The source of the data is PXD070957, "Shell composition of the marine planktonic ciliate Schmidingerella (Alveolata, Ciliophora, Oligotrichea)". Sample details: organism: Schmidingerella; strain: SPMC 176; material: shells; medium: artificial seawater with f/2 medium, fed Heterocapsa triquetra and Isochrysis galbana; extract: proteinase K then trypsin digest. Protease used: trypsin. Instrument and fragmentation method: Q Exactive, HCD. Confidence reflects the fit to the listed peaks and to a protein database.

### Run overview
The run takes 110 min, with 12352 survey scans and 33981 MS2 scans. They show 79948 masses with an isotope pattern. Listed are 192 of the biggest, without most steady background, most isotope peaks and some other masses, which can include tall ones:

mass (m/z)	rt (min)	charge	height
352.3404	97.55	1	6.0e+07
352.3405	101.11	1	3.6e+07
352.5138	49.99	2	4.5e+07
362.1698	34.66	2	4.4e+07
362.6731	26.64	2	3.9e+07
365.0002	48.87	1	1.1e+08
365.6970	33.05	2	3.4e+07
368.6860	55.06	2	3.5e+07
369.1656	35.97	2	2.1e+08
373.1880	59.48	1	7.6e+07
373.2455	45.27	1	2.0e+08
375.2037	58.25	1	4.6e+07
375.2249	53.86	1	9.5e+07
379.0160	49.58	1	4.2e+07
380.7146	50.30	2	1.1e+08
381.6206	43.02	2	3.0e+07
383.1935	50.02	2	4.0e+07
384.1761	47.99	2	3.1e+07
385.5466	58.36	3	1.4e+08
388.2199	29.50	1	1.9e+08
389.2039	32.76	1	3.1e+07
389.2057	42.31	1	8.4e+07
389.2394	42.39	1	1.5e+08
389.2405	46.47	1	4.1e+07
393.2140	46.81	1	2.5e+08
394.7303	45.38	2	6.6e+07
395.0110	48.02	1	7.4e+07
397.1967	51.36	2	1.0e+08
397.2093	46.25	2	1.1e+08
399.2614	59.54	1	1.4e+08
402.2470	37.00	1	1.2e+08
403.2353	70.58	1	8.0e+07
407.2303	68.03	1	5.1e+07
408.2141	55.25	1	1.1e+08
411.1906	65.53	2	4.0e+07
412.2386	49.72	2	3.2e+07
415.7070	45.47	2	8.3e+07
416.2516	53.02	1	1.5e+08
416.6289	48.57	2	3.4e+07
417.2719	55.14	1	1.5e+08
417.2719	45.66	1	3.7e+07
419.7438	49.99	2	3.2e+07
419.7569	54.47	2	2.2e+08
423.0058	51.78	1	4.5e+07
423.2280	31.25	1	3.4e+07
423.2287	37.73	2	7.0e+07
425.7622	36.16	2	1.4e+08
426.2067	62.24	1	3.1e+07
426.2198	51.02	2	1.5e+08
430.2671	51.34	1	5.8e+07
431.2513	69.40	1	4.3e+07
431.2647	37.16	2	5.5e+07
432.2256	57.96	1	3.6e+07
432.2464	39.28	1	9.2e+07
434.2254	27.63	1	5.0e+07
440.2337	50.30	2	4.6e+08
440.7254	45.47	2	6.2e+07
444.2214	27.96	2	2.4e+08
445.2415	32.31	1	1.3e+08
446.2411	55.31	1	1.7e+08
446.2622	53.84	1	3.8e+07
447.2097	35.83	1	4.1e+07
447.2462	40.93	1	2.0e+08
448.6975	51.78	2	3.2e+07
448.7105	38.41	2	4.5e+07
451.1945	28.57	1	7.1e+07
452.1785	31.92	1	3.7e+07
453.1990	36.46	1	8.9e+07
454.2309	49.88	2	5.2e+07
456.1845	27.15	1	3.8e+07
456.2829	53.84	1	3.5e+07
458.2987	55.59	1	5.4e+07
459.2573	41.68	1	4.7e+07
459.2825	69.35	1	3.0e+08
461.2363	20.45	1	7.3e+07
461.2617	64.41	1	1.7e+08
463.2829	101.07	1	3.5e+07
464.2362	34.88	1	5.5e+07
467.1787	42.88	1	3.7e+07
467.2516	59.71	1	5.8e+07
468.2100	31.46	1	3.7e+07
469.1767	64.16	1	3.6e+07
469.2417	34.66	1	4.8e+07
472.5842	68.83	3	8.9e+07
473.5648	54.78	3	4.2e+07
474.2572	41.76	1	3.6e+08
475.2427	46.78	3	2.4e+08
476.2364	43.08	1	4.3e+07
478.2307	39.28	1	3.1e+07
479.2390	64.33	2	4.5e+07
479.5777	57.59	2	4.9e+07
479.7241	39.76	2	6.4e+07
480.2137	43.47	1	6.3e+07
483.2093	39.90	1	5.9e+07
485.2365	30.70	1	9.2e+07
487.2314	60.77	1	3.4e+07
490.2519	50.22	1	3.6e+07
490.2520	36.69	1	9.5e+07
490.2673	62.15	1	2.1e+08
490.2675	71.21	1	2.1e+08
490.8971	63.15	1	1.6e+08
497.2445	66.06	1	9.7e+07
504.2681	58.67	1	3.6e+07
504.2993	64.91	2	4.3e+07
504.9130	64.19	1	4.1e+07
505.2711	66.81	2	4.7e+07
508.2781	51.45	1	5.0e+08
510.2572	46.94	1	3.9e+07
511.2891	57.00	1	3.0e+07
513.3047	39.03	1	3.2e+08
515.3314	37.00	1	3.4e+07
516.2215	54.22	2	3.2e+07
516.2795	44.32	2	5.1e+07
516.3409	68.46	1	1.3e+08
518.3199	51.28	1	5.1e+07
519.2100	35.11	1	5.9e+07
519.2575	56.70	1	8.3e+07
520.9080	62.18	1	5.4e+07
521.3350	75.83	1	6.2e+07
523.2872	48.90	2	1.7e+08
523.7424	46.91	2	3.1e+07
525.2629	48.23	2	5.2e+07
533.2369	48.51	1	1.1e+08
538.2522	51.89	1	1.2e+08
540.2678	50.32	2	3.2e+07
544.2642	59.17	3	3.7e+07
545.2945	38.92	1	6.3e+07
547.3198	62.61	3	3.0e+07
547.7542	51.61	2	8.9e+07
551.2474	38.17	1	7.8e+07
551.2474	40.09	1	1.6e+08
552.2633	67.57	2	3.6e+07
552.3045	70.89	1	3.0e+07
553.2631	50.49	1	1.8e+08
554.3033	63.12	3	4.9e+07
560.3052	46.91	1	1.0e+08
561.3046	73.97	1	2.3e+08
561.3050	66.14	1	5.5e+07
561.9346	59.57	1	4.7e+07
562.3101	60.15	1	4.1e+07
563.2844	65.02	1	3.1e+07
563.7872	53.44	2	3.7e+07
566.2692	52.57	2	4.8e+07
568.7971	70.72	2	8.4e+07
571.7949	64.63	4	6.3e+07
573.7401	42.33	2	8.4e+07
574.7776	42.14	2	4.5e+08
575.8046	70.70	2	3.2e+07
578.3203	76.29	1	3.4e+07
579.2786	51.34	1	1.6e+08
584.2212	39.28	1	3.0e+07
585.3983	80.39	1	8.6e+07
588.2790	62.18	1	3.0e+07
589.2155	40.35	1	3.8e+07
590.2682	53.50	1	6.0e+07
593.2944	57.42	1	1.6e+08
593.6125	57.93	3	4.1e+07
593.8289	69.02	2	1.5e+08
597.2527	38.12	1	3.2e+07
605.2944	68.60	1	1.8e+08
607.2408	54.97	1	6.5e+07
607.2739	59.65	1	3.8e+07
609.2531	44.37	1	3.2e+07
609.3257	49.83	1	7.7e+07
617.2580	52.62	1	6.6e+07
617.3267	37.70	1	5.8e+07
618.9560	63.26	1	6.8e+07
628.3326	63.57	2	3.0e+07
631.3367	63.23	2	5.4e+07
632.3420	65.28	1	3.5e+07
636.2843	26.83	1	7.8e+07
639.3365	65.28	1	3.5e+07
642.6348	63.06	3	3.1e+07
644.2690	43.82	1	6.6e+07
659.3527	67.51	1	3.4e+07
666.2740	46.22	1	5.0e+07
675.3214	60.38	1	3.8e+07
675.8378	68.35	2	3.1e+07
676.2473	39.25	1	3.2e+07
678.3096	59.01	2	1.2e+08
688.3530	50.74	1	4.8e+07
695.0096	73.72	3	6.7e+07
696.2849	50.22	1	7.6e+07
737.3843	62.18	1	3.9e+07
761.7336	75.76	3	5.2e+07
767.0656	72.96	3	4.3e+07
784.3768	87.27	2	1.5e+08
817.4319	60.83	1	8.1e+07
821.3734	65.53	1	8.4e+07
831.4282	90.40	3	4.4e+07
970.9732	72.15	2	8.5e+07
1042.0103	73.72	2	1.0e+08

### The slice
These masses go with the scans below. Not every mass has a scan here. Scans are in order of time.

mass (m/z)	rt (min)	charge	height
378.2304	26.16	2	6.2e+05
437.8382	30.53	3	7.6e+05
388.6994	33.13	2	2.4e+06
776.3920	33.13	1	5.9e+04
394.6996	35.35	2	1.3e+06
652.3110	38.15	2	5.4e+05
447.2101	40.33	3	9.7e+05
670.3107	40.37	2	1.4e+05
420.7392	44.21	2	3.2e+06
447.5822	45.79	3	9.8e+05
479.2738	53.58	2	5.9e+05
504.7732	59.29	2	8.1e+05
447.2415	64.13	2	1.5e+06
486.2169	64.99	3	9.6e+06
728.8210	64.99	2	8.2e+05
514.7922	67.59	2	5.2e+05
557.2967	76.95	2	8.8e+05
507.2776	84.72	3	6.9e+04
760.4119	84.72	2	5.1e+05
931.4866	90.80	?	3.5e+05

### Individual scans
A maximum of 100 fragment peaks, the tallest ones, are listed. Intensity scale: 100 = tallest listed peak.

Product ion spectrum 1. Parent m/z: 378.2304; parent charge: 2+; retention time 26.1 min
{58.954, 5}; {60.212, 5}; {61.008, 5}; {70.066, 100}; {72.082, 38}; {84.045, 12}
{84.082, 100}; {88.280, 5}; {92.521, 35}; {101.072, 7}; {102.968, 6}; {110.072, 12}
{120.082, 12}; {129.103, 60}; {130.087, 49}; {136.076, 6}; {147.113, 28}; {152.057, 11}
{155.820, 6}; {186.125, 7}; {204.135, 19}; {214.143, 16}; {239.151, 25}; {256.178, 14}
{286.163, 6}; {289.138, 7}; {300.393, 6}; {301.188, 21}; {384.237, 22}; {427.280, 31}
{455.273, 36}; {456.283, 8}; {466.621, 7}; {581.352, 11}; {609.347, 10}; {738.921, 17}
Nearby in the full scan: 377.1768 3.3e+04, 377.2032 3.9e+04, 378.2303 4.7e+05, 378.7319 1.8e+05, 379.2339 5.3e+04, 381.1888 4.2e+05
Top hit: VRQAPGK
Probability correct: 0.99
Alternatives: none
Ion assignments:
70.07  Imm-P
84.08  Imm-K-NH3
129.10  y1-H2O
130.09  y1-NH3
72.08  Imm-V
455.27  b4
427.28  a4
147.11  y1
239.15  b2-NH3
384.24  b3
301.19  y3
204.14  y2
256.18  b2
84.05  Imm-Q-NH3
581.35  a6
609.35  b6
101.07  Imm-Q
186.13  y2-H2O

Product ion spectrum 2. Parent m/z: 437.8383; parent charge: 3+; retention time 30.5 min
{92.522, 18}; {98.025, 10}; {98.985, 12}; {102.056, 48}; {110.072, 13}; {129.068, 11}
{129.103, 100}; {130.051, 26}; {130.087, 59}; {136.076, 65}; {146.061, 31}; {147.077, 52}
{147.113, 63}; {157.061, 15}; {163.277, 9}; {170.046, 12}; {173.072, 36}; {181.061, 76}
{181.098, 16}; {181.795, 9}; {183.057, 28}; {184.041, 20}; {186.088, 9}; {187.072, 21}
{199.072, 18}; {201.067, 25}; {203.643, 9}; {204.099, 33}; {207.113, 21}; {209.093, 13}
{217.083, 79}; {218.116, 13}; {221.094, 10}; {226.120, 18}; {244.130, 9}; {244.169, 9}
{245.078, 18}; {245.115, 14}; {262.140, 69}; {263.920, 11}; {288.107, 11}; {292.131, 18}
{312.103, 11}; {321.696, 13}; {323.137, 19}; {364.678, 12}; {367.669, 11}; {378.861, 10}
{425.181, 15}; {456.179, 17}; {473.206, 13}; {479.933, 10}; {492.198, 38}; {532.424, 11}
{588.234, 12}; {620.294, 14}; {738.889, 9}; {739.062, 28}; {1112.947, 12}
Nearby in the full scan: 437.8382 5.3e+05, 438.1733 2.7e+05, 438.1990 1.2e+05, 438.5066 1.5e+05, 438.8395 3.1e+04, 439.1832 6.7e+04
Top hit: unassigned

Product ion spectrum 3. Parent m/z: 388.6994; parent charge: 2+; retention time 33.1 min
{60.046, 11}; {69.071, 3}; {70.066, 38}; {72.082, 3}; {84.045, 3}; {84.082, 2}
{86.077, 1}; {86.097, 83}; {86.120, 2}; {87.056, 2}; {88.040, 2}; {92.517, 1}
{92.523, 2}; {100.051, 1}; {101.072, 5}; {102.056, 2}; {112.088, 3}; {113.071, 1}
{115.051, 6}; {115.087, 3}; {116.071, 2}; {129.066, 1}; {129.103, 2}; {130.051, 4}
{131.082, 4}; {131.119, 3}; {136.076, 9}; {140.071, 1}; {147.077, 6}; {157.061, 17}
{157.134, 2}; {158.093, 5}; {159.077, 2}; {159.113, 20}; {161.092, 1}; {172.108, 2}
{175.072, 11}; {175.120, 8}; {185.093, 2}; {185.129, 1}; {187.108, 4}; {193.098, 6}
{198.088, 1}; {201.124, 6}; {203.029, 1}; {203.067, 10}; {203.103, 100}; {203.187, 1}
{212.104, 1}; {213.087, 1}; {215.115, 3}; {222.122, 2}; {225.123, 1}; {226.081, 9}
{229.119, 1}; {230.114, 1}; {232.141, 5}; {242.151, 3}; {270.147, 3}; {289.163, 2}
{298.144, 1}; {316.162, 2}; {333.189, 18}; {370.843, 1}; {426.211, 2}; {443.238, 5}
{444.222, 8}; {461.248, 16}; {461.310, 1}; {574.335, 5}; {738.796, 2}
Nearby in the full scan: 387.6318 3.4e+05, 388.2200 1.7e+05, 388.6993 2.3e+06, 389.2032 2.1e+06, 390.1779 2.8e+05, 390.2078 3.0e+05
Top hit: SDIQTGR
Probability correct: 0.95
Alternatives: none
Ion assignments:
86.10  Imm-L/I
333.19  y3
461.25  y4
60.05  Imm-S
175.07  a2
203.07  b2
175.12  y1
444.22  y4-NH3
443.24  y4-H2O
232.14  y2
574.34  y5
158.09  y1-NH3
101.07  Imm-Q
112.09  Imm-R-NH3
84.05  Imm-Q-NH3
215.12  y2-NH3
316.16  y3-NH3
222.12  y4-H2O++
88.04  Imm-D
298.14  b3-H2O

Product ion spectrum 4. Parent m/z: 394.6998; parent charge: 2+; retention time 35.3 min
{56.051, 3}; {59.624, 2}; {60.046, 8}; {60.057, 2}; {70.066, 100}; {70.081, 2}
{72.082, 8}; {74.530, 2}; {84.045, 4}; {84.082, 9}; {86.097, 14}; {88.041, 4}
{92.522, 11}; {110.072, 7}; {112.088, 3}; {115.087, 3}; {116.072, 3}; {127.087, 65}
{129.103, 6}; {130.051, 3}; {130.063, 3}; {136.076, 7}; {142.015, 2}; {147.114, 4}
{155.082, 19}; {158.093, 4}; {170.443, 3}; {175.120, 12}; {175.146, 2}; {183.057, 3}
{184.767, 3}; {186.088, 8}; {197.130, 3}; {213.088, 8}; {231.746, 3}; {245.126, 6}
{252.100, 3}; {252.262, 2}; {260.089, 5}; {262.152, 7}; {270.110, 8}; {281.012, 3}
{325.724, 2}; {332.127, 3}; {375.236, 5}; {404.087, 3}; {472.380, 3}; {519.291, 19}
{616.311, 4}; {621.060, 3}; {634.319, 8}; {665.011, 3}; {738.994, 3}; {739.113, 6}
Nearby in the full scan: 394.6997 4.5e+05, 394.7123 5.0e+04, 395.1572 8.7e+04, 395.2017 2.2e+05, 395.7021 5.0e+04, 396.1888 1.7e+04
Top hit: GPDGSISR
Probability correct: 0.95
Alternatives: none
Ion assignments:
70.07  Imm-P
127.09  a2
155.08  b2
519.29  y5
86.10  Imm-L/I
175.12  y1
60.05  Imm-S
270.11  b3
213.09  PD internal
634.32  y6
262.15  y2
245.13  y2-NH3
260.09  DGS internal
375.24  y3
616.31  y6-H2O
158.09  y1-NH3
88.04  Imm-D
252.10  b3-H2O
112.09  Imm-R-NH3

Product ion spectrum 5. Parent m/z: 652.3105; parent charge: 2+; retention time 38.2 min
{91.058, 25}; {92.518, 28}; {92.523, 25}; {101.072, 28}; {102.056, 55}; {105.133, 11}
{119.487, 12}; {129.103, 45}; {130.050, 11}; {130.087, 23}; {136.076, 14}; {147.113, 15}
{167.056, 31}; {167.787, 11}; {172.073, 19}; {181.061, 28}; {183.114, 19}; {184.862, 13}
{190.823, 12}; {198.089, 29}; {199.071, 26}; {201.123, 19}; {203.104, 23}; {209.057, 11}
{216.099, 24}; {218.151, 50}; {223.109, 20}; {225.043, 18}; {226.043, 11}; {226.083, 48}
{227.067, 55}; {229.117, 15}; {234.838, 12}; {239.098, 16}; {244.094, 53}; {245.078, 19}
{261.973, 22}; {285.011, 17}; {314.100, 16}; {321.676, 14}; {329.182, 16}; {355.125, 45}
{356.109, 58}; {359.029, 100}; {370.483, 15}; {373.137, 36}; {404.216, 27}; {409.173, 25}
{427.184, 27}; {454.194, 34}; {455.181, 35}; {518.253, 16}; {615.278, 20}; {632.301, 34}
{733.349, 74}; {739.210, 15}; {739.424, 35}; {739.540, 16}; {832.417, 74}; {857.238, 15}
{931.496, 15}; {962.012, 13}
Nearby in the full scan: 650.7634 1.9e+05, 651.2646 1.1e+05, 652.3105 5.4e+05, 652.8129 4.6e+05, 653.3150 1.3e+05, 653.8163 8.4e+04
Top hit: QDEVVTNNGEAK
Probability correct: 0.99
Alternatives: none
Ion assignments:
733.35  y7
832.42  y8
356.11  b3-NH3
227.07  b2-NH3
102.06  Imm-E
244.09  b2
218.15  y2
226.08  b2-H2O
129.10  y1-H2O
355.13  b3-H2O
373.14  b3
455.18  b4-NH3
454.19  b4-H2O
632.30  y6
101.07  a1
404.22  y4
216.10  a2
130.09  y1-NH3
615.28  y6-NH3
245.08  DE internal
201.12  y2-NH3
172.07  NG internal
329.18  y3-H2O
147.11  y1
229.12  EV internal

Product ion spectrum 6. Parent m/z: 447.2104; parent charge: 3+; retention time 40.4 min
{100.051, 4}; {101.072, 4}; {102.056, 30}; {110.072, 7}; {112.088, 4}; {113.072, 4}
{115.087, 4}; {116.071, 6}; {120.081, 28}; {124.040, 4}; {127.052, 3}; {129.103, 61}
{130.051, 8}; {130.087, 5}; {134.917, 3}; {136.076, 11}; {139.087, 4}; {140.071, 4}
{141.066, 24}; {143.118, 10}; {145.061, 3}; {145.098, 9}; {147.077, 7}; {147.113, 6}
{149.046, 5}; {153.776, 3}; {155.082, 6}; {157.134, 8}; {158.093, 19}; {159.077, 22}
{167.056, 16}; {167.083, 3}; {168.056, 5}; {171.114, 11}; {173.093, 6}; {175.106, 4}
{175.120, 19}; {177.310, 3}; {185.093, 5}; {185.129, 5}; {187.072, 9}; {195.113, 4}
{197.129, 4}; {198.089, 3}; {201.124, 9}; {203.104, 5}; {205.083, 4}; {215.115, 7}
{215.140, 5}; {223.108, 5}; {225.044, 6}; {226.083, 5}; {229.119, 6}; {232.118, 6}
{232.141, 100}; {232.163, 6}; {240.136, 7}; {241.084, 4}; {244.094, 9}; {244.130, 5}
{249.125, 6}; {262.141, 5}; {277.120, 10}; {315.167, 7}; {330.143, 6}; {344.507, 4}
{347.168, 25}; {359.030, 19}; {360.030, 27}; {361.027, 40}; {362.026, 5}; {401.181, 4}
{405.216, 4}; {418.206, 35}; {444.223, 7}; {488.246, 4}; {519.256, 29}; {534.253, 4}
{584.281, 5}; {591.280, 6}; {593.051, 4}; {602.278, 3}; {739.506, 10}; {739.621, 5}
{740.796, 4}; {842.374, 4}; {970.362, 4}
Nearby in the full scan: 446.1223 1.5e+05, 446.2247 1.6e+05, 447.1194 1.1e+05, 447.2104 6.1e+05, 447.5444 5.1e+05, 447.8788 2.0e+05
Top hit: GEKFEETTADGR
Probability correct: 0.99
Alternatives: none
Ion assignments:
232.14  y2
418.21  y4
102.06  Imm-E
519.26  y5
120.08  Imm-F
347.17  y3
159.08  a2
175.12  y1
158.09  y1-NH3
244.09  ADG internal
187.07  b2
215.12  y2-NH3
444.22  b4-H2O
315.17  b3
591.28  b5
330.14  y3-NH3
223.11  b4-NH3++
401.18  y4-NH3
112.09  Imm-R-NH3
405.22  EKF internal

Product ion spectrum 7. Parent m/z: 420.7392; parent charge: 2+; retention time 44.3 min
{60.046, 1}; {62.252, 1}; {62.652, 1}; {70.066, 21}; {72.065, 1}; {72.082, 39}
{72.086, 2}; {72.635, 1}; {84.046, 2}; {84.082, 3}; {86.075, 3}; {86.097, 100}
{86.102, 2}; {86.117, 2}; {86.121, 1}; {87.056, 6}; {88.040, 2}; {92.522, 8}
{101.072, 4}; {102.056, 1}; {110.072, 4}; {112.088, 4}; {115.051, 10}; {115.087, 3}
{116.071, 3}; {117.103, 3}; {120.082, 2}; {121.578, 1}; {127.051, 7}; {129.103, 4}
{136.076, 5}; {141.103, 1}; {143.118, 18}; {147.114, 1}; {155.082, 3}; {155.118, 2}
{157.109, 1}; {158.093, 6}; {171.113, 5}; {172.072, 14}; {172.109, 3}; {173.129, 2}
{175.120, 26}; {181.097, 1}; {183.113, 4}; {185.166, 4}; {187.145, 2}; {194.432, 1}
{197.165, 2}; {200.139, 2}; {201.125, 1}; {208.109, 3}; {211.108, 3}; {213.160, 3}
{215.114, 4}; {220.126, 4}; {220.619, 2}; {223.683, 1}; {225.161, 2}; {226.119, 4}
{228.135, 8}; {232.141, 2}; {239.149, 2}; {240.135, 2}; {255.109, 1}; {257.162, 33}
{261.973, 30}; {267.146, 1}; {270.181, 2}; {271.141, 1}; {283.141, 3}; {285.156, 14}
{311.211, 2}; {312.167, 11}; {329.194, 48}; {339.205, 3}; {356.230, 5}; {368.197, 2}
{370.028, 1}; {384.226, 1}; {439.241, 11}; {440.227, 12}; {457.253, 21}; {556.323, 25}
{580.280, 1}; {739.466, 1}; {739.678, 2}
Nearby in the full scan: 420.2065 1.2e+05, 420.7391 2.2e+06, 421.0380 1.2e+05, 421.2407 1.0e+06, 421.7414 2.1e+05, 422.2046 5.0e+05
Top hit: GGGLVQPGR
Probability correct: 0.99
Alternatives: none
Ion assignments:
86.10  Imm-L/I
329.19  y3
72.08  Imm-V
257.16  a4
175.12  y1
556.32  y5
457.25  y4
70.07  Imm-P
143.12  GL-CO internal
172.07  b3
285.16  b4
440.23  y4-NH3
312.17  y3-NH3
439.24  y4-H2O
115.05  b2
228.14  VQ internal
158.09  y1-NH3
87.06  a2
356.23  a5
171.11  GL internal
112.09  Imm-R-NH3
185.17  LV-CO internal
101.07  Imm-Q
215.11  y2-NH3
226.12  QP internal
213.16  LV internal
155.08  PG internal
283.14  QPG internal
200.14  VQ-CO internal
232.14  y2
84.05  Imm-Q-NH3
270.18  GLV internal
220.62  y4-NH3++
384.23  b5
267.15  b4-H2O
157.11  y1-H2O

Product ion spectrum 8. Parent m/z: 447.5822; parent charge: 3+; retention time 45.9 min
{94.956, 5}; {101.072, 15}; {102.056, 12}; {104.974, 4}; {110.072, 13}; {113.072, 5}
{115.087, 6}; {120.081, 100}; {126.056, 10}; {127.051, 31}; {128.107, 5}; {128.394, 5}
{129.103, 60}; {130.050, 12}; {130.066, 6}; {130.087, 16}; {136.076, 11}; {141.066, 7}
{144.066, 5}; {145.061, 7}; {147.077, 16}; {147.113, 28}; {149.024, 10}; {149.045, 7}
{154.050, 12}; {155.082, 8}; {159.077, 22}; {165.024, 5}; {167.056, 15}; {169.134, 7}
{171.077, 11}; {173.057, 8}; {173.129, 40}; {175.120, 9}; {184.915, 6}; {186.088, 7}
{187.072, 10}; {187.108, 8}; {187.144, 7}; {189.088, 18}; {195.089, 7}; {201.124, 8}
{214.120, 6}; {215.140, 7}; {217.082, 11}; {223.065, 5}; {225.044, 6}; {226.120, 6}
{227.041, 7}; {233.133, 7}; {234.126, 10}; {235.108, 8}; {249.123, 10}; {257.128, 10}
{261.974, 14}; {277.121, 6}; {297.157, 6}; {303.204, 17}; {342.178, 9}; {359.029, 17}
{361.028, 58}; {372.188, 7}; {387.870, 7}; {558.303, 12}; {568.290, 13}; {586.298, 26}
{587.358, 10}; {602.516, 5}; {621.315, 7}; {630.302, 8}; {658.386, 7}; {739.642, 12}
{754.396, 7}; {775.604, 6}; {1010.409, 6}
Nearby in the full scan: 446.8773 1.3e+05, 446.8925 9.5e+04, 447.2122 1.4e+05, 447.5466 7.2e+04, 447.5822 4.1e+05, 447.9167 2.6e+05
Top hit: DAVRGSPAANVGVK
Probability correct: 0.90
Alternatives: none
Ion assignments:
129.10  y1-H2O
147.11  y1
586.30  b6
159.08  a2
303.20  y3
130.09  y1-NH3
568.29  b6-H2O
558.30  a6
587.36  y6
187.07  b2
342.18  b7++
658.39  y7

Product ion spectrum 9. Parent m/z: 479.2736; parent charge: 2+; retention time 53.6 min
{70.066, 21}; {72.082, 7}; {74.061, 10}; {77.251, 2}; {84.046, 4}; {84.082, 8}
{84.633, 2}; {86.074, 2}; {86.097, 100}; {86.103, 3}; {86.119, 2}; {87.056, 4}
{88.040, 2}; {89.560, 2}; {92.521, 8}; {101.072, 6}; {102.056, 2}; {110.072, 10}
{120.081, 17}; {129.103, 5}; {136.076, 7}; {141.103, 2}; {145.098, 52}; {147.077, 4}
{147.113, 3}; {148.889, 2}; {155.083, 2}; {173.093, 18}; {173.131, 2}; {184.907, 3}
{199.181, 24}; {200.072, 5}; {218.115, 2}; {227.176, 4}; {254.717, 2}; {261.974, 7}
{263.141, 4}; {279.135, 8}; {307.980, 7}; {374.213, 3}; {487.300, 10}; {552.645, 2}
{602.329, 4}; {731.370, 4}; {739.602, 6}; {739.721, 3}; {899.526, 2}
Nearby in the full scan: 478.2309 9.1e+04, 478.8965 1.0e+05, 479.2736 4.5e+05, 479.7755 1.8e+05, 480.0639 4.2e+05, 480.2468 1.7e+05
Top hit: IIEDLRAQ
Probability correct: 0.90
Alternatives: none
Ion assignments:
86.10  Imm-L/I
199.18  a2
487.30  y4
101.07  Imm-Q
731.37  y6
227.18  b2
602.33  y5
84.05  Imm-E-H2O
147.08  y1
374.21  y3
88.04  Imm-D
102.06  Imm-E
218.12  y2

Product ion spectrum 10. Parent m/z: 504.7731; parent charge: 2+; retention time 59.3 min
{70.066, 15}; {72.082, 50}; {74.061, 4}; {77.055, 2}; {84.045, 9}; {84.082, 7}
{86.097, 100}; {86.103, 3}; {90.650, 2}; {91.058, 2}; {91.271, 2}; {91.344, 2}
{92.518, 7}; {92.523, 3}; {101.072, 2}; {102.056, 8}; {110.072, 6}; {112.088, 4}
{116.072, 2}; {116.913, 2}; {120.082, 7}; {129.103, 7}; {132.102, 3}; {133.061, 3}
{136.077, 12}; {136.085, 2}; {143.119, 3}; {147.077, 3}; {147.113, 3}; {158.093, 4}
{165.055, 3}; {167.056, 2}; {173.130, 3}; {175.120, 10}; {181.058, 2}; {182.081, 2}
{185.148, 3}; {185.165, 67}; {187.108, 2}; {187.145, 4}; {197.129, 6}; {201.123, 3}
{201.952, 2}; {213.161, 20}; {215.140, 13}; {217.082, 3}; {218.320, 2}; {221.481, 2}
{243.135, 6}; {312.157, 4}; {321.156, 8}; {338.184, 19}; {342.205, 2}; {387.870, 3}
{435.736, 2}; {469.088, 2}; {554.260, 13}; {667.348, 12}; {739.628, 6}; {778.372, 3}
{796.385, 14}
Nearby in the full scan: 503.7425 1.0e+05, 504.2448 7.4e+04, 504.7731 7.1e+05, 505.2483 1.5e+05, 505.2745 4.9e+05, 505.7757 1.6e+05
Top hit: VIEISEYR
Probability correct: 0.95
Alternatives: none
Ion assignments:
86.10  Imm-L/I
185.17  a2
72.08  Imm-V
213.16  b2
338.18  y2
796.39  y6
215.14  IE-CO internal
554.26  y4
667.35  y5
136.08  Imm-Y
175.12  y1
84.05  Imm-E-H2O
102.06  Imm-E
321.16  y2-NH3
243.14  IE internal
158.09  y1-NH3
112.09  Imm-R-NH3
217.08  SE internal
778.37  y6-H2O
173.13  IS-CO internal
201.12  IS internal
342.21  b3

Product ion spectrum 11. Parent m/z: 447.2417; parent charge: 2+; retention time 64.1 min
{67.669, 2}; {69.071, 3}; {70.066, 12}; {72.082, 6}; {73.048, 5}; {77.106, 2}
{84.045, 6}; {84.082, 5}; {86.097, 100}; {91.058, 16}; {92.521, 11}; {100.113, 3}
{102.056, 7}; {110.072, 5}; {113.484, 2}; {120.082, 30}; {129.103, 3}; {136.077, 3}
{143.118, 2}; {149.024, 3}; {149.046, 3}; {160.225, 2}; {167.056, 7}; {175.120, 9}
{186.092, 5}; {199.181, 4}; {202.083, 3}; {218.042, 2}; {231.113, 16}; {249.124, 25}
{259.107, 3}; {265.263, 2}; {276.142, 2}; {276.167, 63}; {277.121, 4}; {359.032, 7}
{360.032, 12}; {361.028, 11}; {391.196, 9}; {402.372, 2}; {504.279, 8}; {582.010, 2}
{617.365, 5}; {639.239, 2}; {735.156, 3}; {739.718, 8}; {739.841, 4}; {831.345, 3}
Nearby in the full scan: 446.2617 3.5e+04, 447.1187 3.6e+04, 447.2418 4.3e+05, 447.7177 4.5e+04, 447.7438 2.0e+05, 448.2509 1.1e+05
Top hit: EFIIDTR
Probability correct: 0.98
Alternatives: none
Ion assignments:
86.10  Imm-L/I
276.17  y2
120.08  Imm-F
249.12  a2
391.20  y3
175.12  y1
504.28  y4
102.06  a1
84.05  Imm-E-H2O
617.37  y5
277.12  b2
259.11  b2-H2O

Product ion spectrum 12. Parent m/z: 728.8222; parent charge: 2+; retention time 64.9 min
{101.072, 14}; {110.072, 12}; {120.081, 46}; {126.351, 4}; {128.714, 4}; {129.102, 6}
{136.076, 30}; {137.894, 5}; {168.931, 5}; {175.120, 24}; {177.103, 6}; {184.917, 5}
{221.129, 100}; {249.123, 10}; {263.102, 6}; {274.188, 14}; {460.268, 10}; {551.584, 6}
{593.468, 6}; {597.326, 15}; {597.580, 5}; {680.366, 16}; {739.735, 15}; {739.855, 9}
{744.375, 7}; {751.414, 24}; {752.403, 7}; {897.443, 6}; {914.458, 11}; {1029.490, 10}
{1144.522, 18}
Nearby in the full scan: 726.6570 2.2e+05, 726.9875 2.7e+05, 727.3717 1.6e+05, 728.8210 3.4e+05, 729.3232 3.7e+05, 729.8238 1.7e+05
Top hit: TFDDYAM(+15.99)HWVR
Probability correct: 0.99
Alternatives: none
Ion assignments:
221.13  a2
120.08  Imm-F
136.08  Imm-Y
175.12  y1
1144.52  y9-CH4SO
680.37  y5-CH4SO
597.33  y4
274.19  y2
110.07  Imm-H
460.27  y3
1029.49  y8-CH4SO
249.12  b2
744.38  y5
263.10  FD internal

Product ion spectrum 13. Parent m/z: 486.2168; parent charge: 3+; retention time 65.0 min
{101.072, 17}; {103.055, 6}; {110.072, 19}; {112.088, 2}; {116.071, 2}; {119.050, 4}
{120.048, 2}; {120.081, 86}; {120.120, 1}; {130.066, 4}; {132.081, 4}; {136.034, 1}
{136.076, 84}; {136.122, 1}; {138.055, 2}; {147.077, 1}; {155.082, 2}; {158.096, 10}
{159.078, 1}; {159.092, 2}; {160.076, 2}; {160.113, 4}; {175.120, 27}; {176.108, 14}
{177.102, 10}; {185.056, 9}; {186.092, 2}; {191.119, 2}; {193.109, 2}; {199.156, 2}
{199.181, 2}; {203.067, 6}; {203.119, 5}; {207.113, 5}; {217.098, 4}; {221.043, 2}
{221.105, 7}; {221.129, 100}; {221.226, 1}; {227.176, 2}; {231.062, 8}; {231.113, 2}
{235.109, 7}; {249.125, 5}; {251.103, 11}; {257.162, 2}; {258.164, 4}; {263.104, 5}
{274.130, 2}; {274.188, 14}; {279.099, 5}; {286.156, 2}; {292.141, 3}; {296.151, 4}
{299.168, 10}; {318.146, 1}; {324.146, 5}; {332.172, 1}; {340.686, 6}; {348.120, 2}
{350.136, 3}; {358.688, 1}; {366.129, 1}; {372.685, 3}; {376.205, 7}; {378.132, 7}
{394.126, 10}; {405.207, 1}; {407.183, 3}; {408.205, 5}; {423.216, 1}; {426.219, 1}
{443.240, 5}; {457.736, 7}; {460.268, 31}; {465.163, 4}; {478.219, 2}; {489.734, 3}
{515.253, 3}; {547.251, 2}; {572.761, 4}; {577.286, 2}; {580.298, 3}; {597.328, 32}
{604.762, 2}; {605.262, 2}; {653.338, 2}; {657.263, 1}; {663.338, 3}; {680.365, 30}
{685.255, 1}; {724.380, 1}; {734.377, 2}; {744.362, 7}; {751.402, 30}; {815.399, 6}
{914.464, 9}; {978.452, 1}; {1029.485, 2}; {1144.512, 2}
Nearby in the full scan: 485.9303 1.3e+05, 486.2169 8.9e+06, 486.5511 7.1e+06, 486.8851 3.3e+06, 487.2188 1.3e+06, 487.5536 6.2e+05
The same neutral mass as scan 12, in a different charge state and at about the same time. Shared peaks include that scan's b2, y1, y2, y3, y4 and y5.
Top hit: TFDDYAM(+15.99)HWVR
Probability correct: 0.99
Alternatives: none
Ion assignments:
221.13  a2
120.08  Imm-F
136.08  Imm-Y
597.33  y4
460.27  y3
751.40  y6-CH4SO
680.37  y5-CH4SO
175.12  y1
110.07  Imm-H
274.19  y2
251.10  DY-CO internal
394.13  DDY internal
299.17  y4++
914.46  y7-CH4SO
231.06  DD internal
744.36  y5
235.11  YA internal
457.74  y7-CH4SO++
378.13  FDD internal
376.21  y6-CH4SO++
203.07  DD-CO internal
815.40  y6
340.69  y5-CH4SO++
207.11  YA-CO internal
443.24  y3-NH3
263.10  FD internal
408.21  y6++
249.13  b2
324.15  HW internal
279.10  DY internal
296.15  HW-CO internal
572.76  y9-CH4SO++
465.16  DDYA internal
580.30  y4-NH3
515.25  y8-CH4SO++
350.14  DYA internal
489.73  y7++
372.69  y5++
159.09  Imm-W
605.26  y9++ M+1
257.16  y2-NH3
286.16  WV internal
547.25  y8++
231.11  b2-H2O
1144.51  y9-CH4SO
112.09  Imm-R-NH3
604.76  y9++
423.22  HWV internal

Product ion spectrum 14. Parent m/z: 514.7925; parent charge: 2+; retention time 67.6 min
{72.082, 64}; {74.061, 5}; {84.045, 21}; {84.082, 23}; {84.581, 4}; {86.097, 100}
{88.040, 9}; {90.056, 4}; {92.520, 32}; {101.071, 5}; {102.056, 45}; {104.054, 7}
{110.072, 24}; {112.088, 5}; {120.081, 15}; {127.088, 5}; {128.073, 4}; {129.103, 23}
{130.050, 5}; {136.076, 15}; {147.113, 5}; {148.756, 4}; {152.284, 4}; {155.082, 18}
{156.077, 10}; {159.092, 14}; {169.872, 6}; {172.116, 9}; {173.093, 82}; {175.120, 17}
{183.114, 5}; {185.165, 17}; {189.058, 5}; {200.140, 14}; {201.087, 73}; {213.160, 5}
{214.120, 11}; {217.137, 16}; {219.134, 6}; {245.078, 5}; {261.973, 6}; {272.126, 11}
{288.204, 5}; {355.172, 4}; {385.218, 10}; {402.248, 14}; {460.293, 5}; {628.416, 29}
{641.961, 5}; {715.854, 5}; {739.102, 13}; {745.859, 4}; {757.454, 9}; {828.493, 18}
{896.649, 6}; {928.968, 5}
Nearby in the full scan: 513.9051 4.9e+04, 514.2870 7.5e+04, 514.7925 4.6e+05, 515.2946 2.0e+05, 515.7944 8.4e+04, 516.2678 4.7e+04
Top hit: AEAELLNLR
Probability correct: 0.99
Alternatives: none
Ion assignments:
86.10  Imm-L/I
173.09  a2
201.09  b2
102.06  Imm-E
628.42  y5
84.05  Imm-E-H2O
828.49  y7
175.12  y1
402.25  y3
272.13  b3
385.22  y3-NH3
757.45  y6
288.20  y2
112.09  Imm-R-NH3

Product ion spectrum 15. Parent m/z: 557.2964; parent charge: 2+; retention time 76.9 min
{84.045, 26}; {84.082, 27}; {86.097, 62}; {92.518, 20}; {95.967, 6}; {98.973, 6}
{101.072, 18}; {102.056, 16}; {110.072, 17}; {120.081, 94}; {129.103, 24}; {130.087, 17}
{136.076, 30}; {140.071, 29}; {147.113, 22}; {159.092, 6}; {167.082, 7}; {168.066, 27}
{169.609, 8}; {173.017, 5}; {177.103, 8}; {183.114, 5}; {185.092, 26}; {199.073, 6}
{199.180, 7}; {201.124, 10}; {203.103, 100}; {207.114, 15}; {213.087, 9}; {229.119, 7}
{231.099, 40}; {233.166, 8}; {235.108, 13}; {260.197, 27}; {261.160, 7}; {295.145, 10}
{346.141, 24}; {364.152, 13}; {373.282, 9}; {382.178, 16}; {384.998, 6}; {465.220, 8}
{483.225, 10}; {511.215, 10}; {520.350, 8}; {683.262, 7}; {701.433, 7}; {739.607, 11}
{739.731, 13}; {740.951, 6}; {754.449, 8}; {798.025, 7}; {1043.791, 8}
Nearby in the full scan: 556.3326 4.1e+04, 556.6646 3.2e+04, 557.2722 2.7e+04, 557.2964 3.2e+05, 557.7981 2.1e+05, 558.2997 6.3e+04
Top hit: TEESFFILK
Probability correct: 0.99
Alternatives: none
Ion assignments:
203.10  a2
120.08  Imm-F
86.10  Imm-L/I
231.10  b2
260.20  y2
84.08  Imm-K-NH3
84.05  Imm-E-H2O
346.14  ESF-H2O internal
129.10  y1-H2O
147.11  y1
130.09  y1-NH3
102.06  Imm-E
382.18  SFF internal
207.11  SF-CO internal
235.11  SF internal
364.15  ESF internal
295.15  FF internal
373.28  y3
213.09  b2-H2O
754.45  y6
233.17  FI-CO internal
520.35  y4
261.16  FI internal

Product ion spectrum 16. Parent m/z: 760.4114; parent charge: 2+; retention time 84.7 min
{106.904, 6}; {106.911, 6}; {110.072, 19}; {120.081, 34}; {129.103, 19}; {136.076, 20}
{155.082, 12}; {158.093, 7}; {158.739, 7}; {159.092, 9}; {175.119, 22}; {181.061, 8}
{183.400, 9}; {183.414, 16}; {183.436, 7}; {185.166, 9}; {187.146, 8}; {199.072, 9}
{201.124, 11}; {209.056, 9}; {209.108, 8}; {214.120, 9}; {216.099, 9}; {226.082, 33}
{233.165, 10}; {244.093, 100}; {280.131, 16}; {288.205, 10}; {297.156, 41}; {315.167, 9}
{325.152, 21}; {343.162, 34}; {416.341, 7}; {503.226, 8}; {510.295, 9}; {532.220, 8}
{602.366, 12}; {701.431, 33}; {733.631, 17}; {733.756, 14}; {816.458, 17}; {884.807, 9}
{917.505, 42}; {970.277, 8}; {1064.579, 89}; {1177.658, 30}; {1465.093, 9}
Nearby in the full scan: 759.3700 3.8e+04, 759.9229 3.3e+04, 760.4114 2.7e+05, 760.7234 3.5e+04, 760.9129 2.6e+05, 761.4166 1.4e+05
Top hit: ENVVFTDINSILR
Probability correct: 0.85
Alternatives: none
Ion assignments:
244.09  b2
120.08  Imm-F
343.16  b3
226.08  b2-H2O
1177.66  y10
175.12  y1
325.15  b3-H2O
602.37  y5
288.21  y2
315.17  a3
216.10  a2
158.09  y1-NH3

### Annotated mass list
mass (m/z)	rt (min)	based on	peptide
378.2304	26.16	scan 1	VRQAPGK
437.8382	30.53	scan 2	unknown
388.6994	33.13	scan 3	SDIQTGR
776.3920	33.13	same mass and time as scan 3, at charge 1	SDIQTGR
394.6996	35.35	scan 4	GPDGSISR
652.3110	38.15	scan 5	QDEVVTNNGEAK
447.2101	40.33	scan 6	GEKFEETTADGR
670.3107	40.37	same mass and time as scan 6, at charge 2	GEKFEETTADGR
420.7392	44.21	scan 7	GGGLVQPGR
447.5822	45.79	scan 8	DAVRGSPAANVGVK
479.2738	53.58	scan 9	IIEDLRAQ
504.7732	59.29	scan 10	VIEISEYR
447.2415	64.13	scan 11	EFIIDTR
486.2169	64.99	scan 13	TFDDYAM(+15.99)HWVR
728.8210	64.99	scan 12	TFDDYAM(+15.99)HWVR
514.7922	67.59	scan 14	AEAELLNLR
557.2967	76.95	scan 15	TEESFFILK
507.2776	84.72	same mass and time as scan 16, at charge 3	ENVVFTDINSILR
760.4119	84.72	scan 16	ENVVFTDINSILR
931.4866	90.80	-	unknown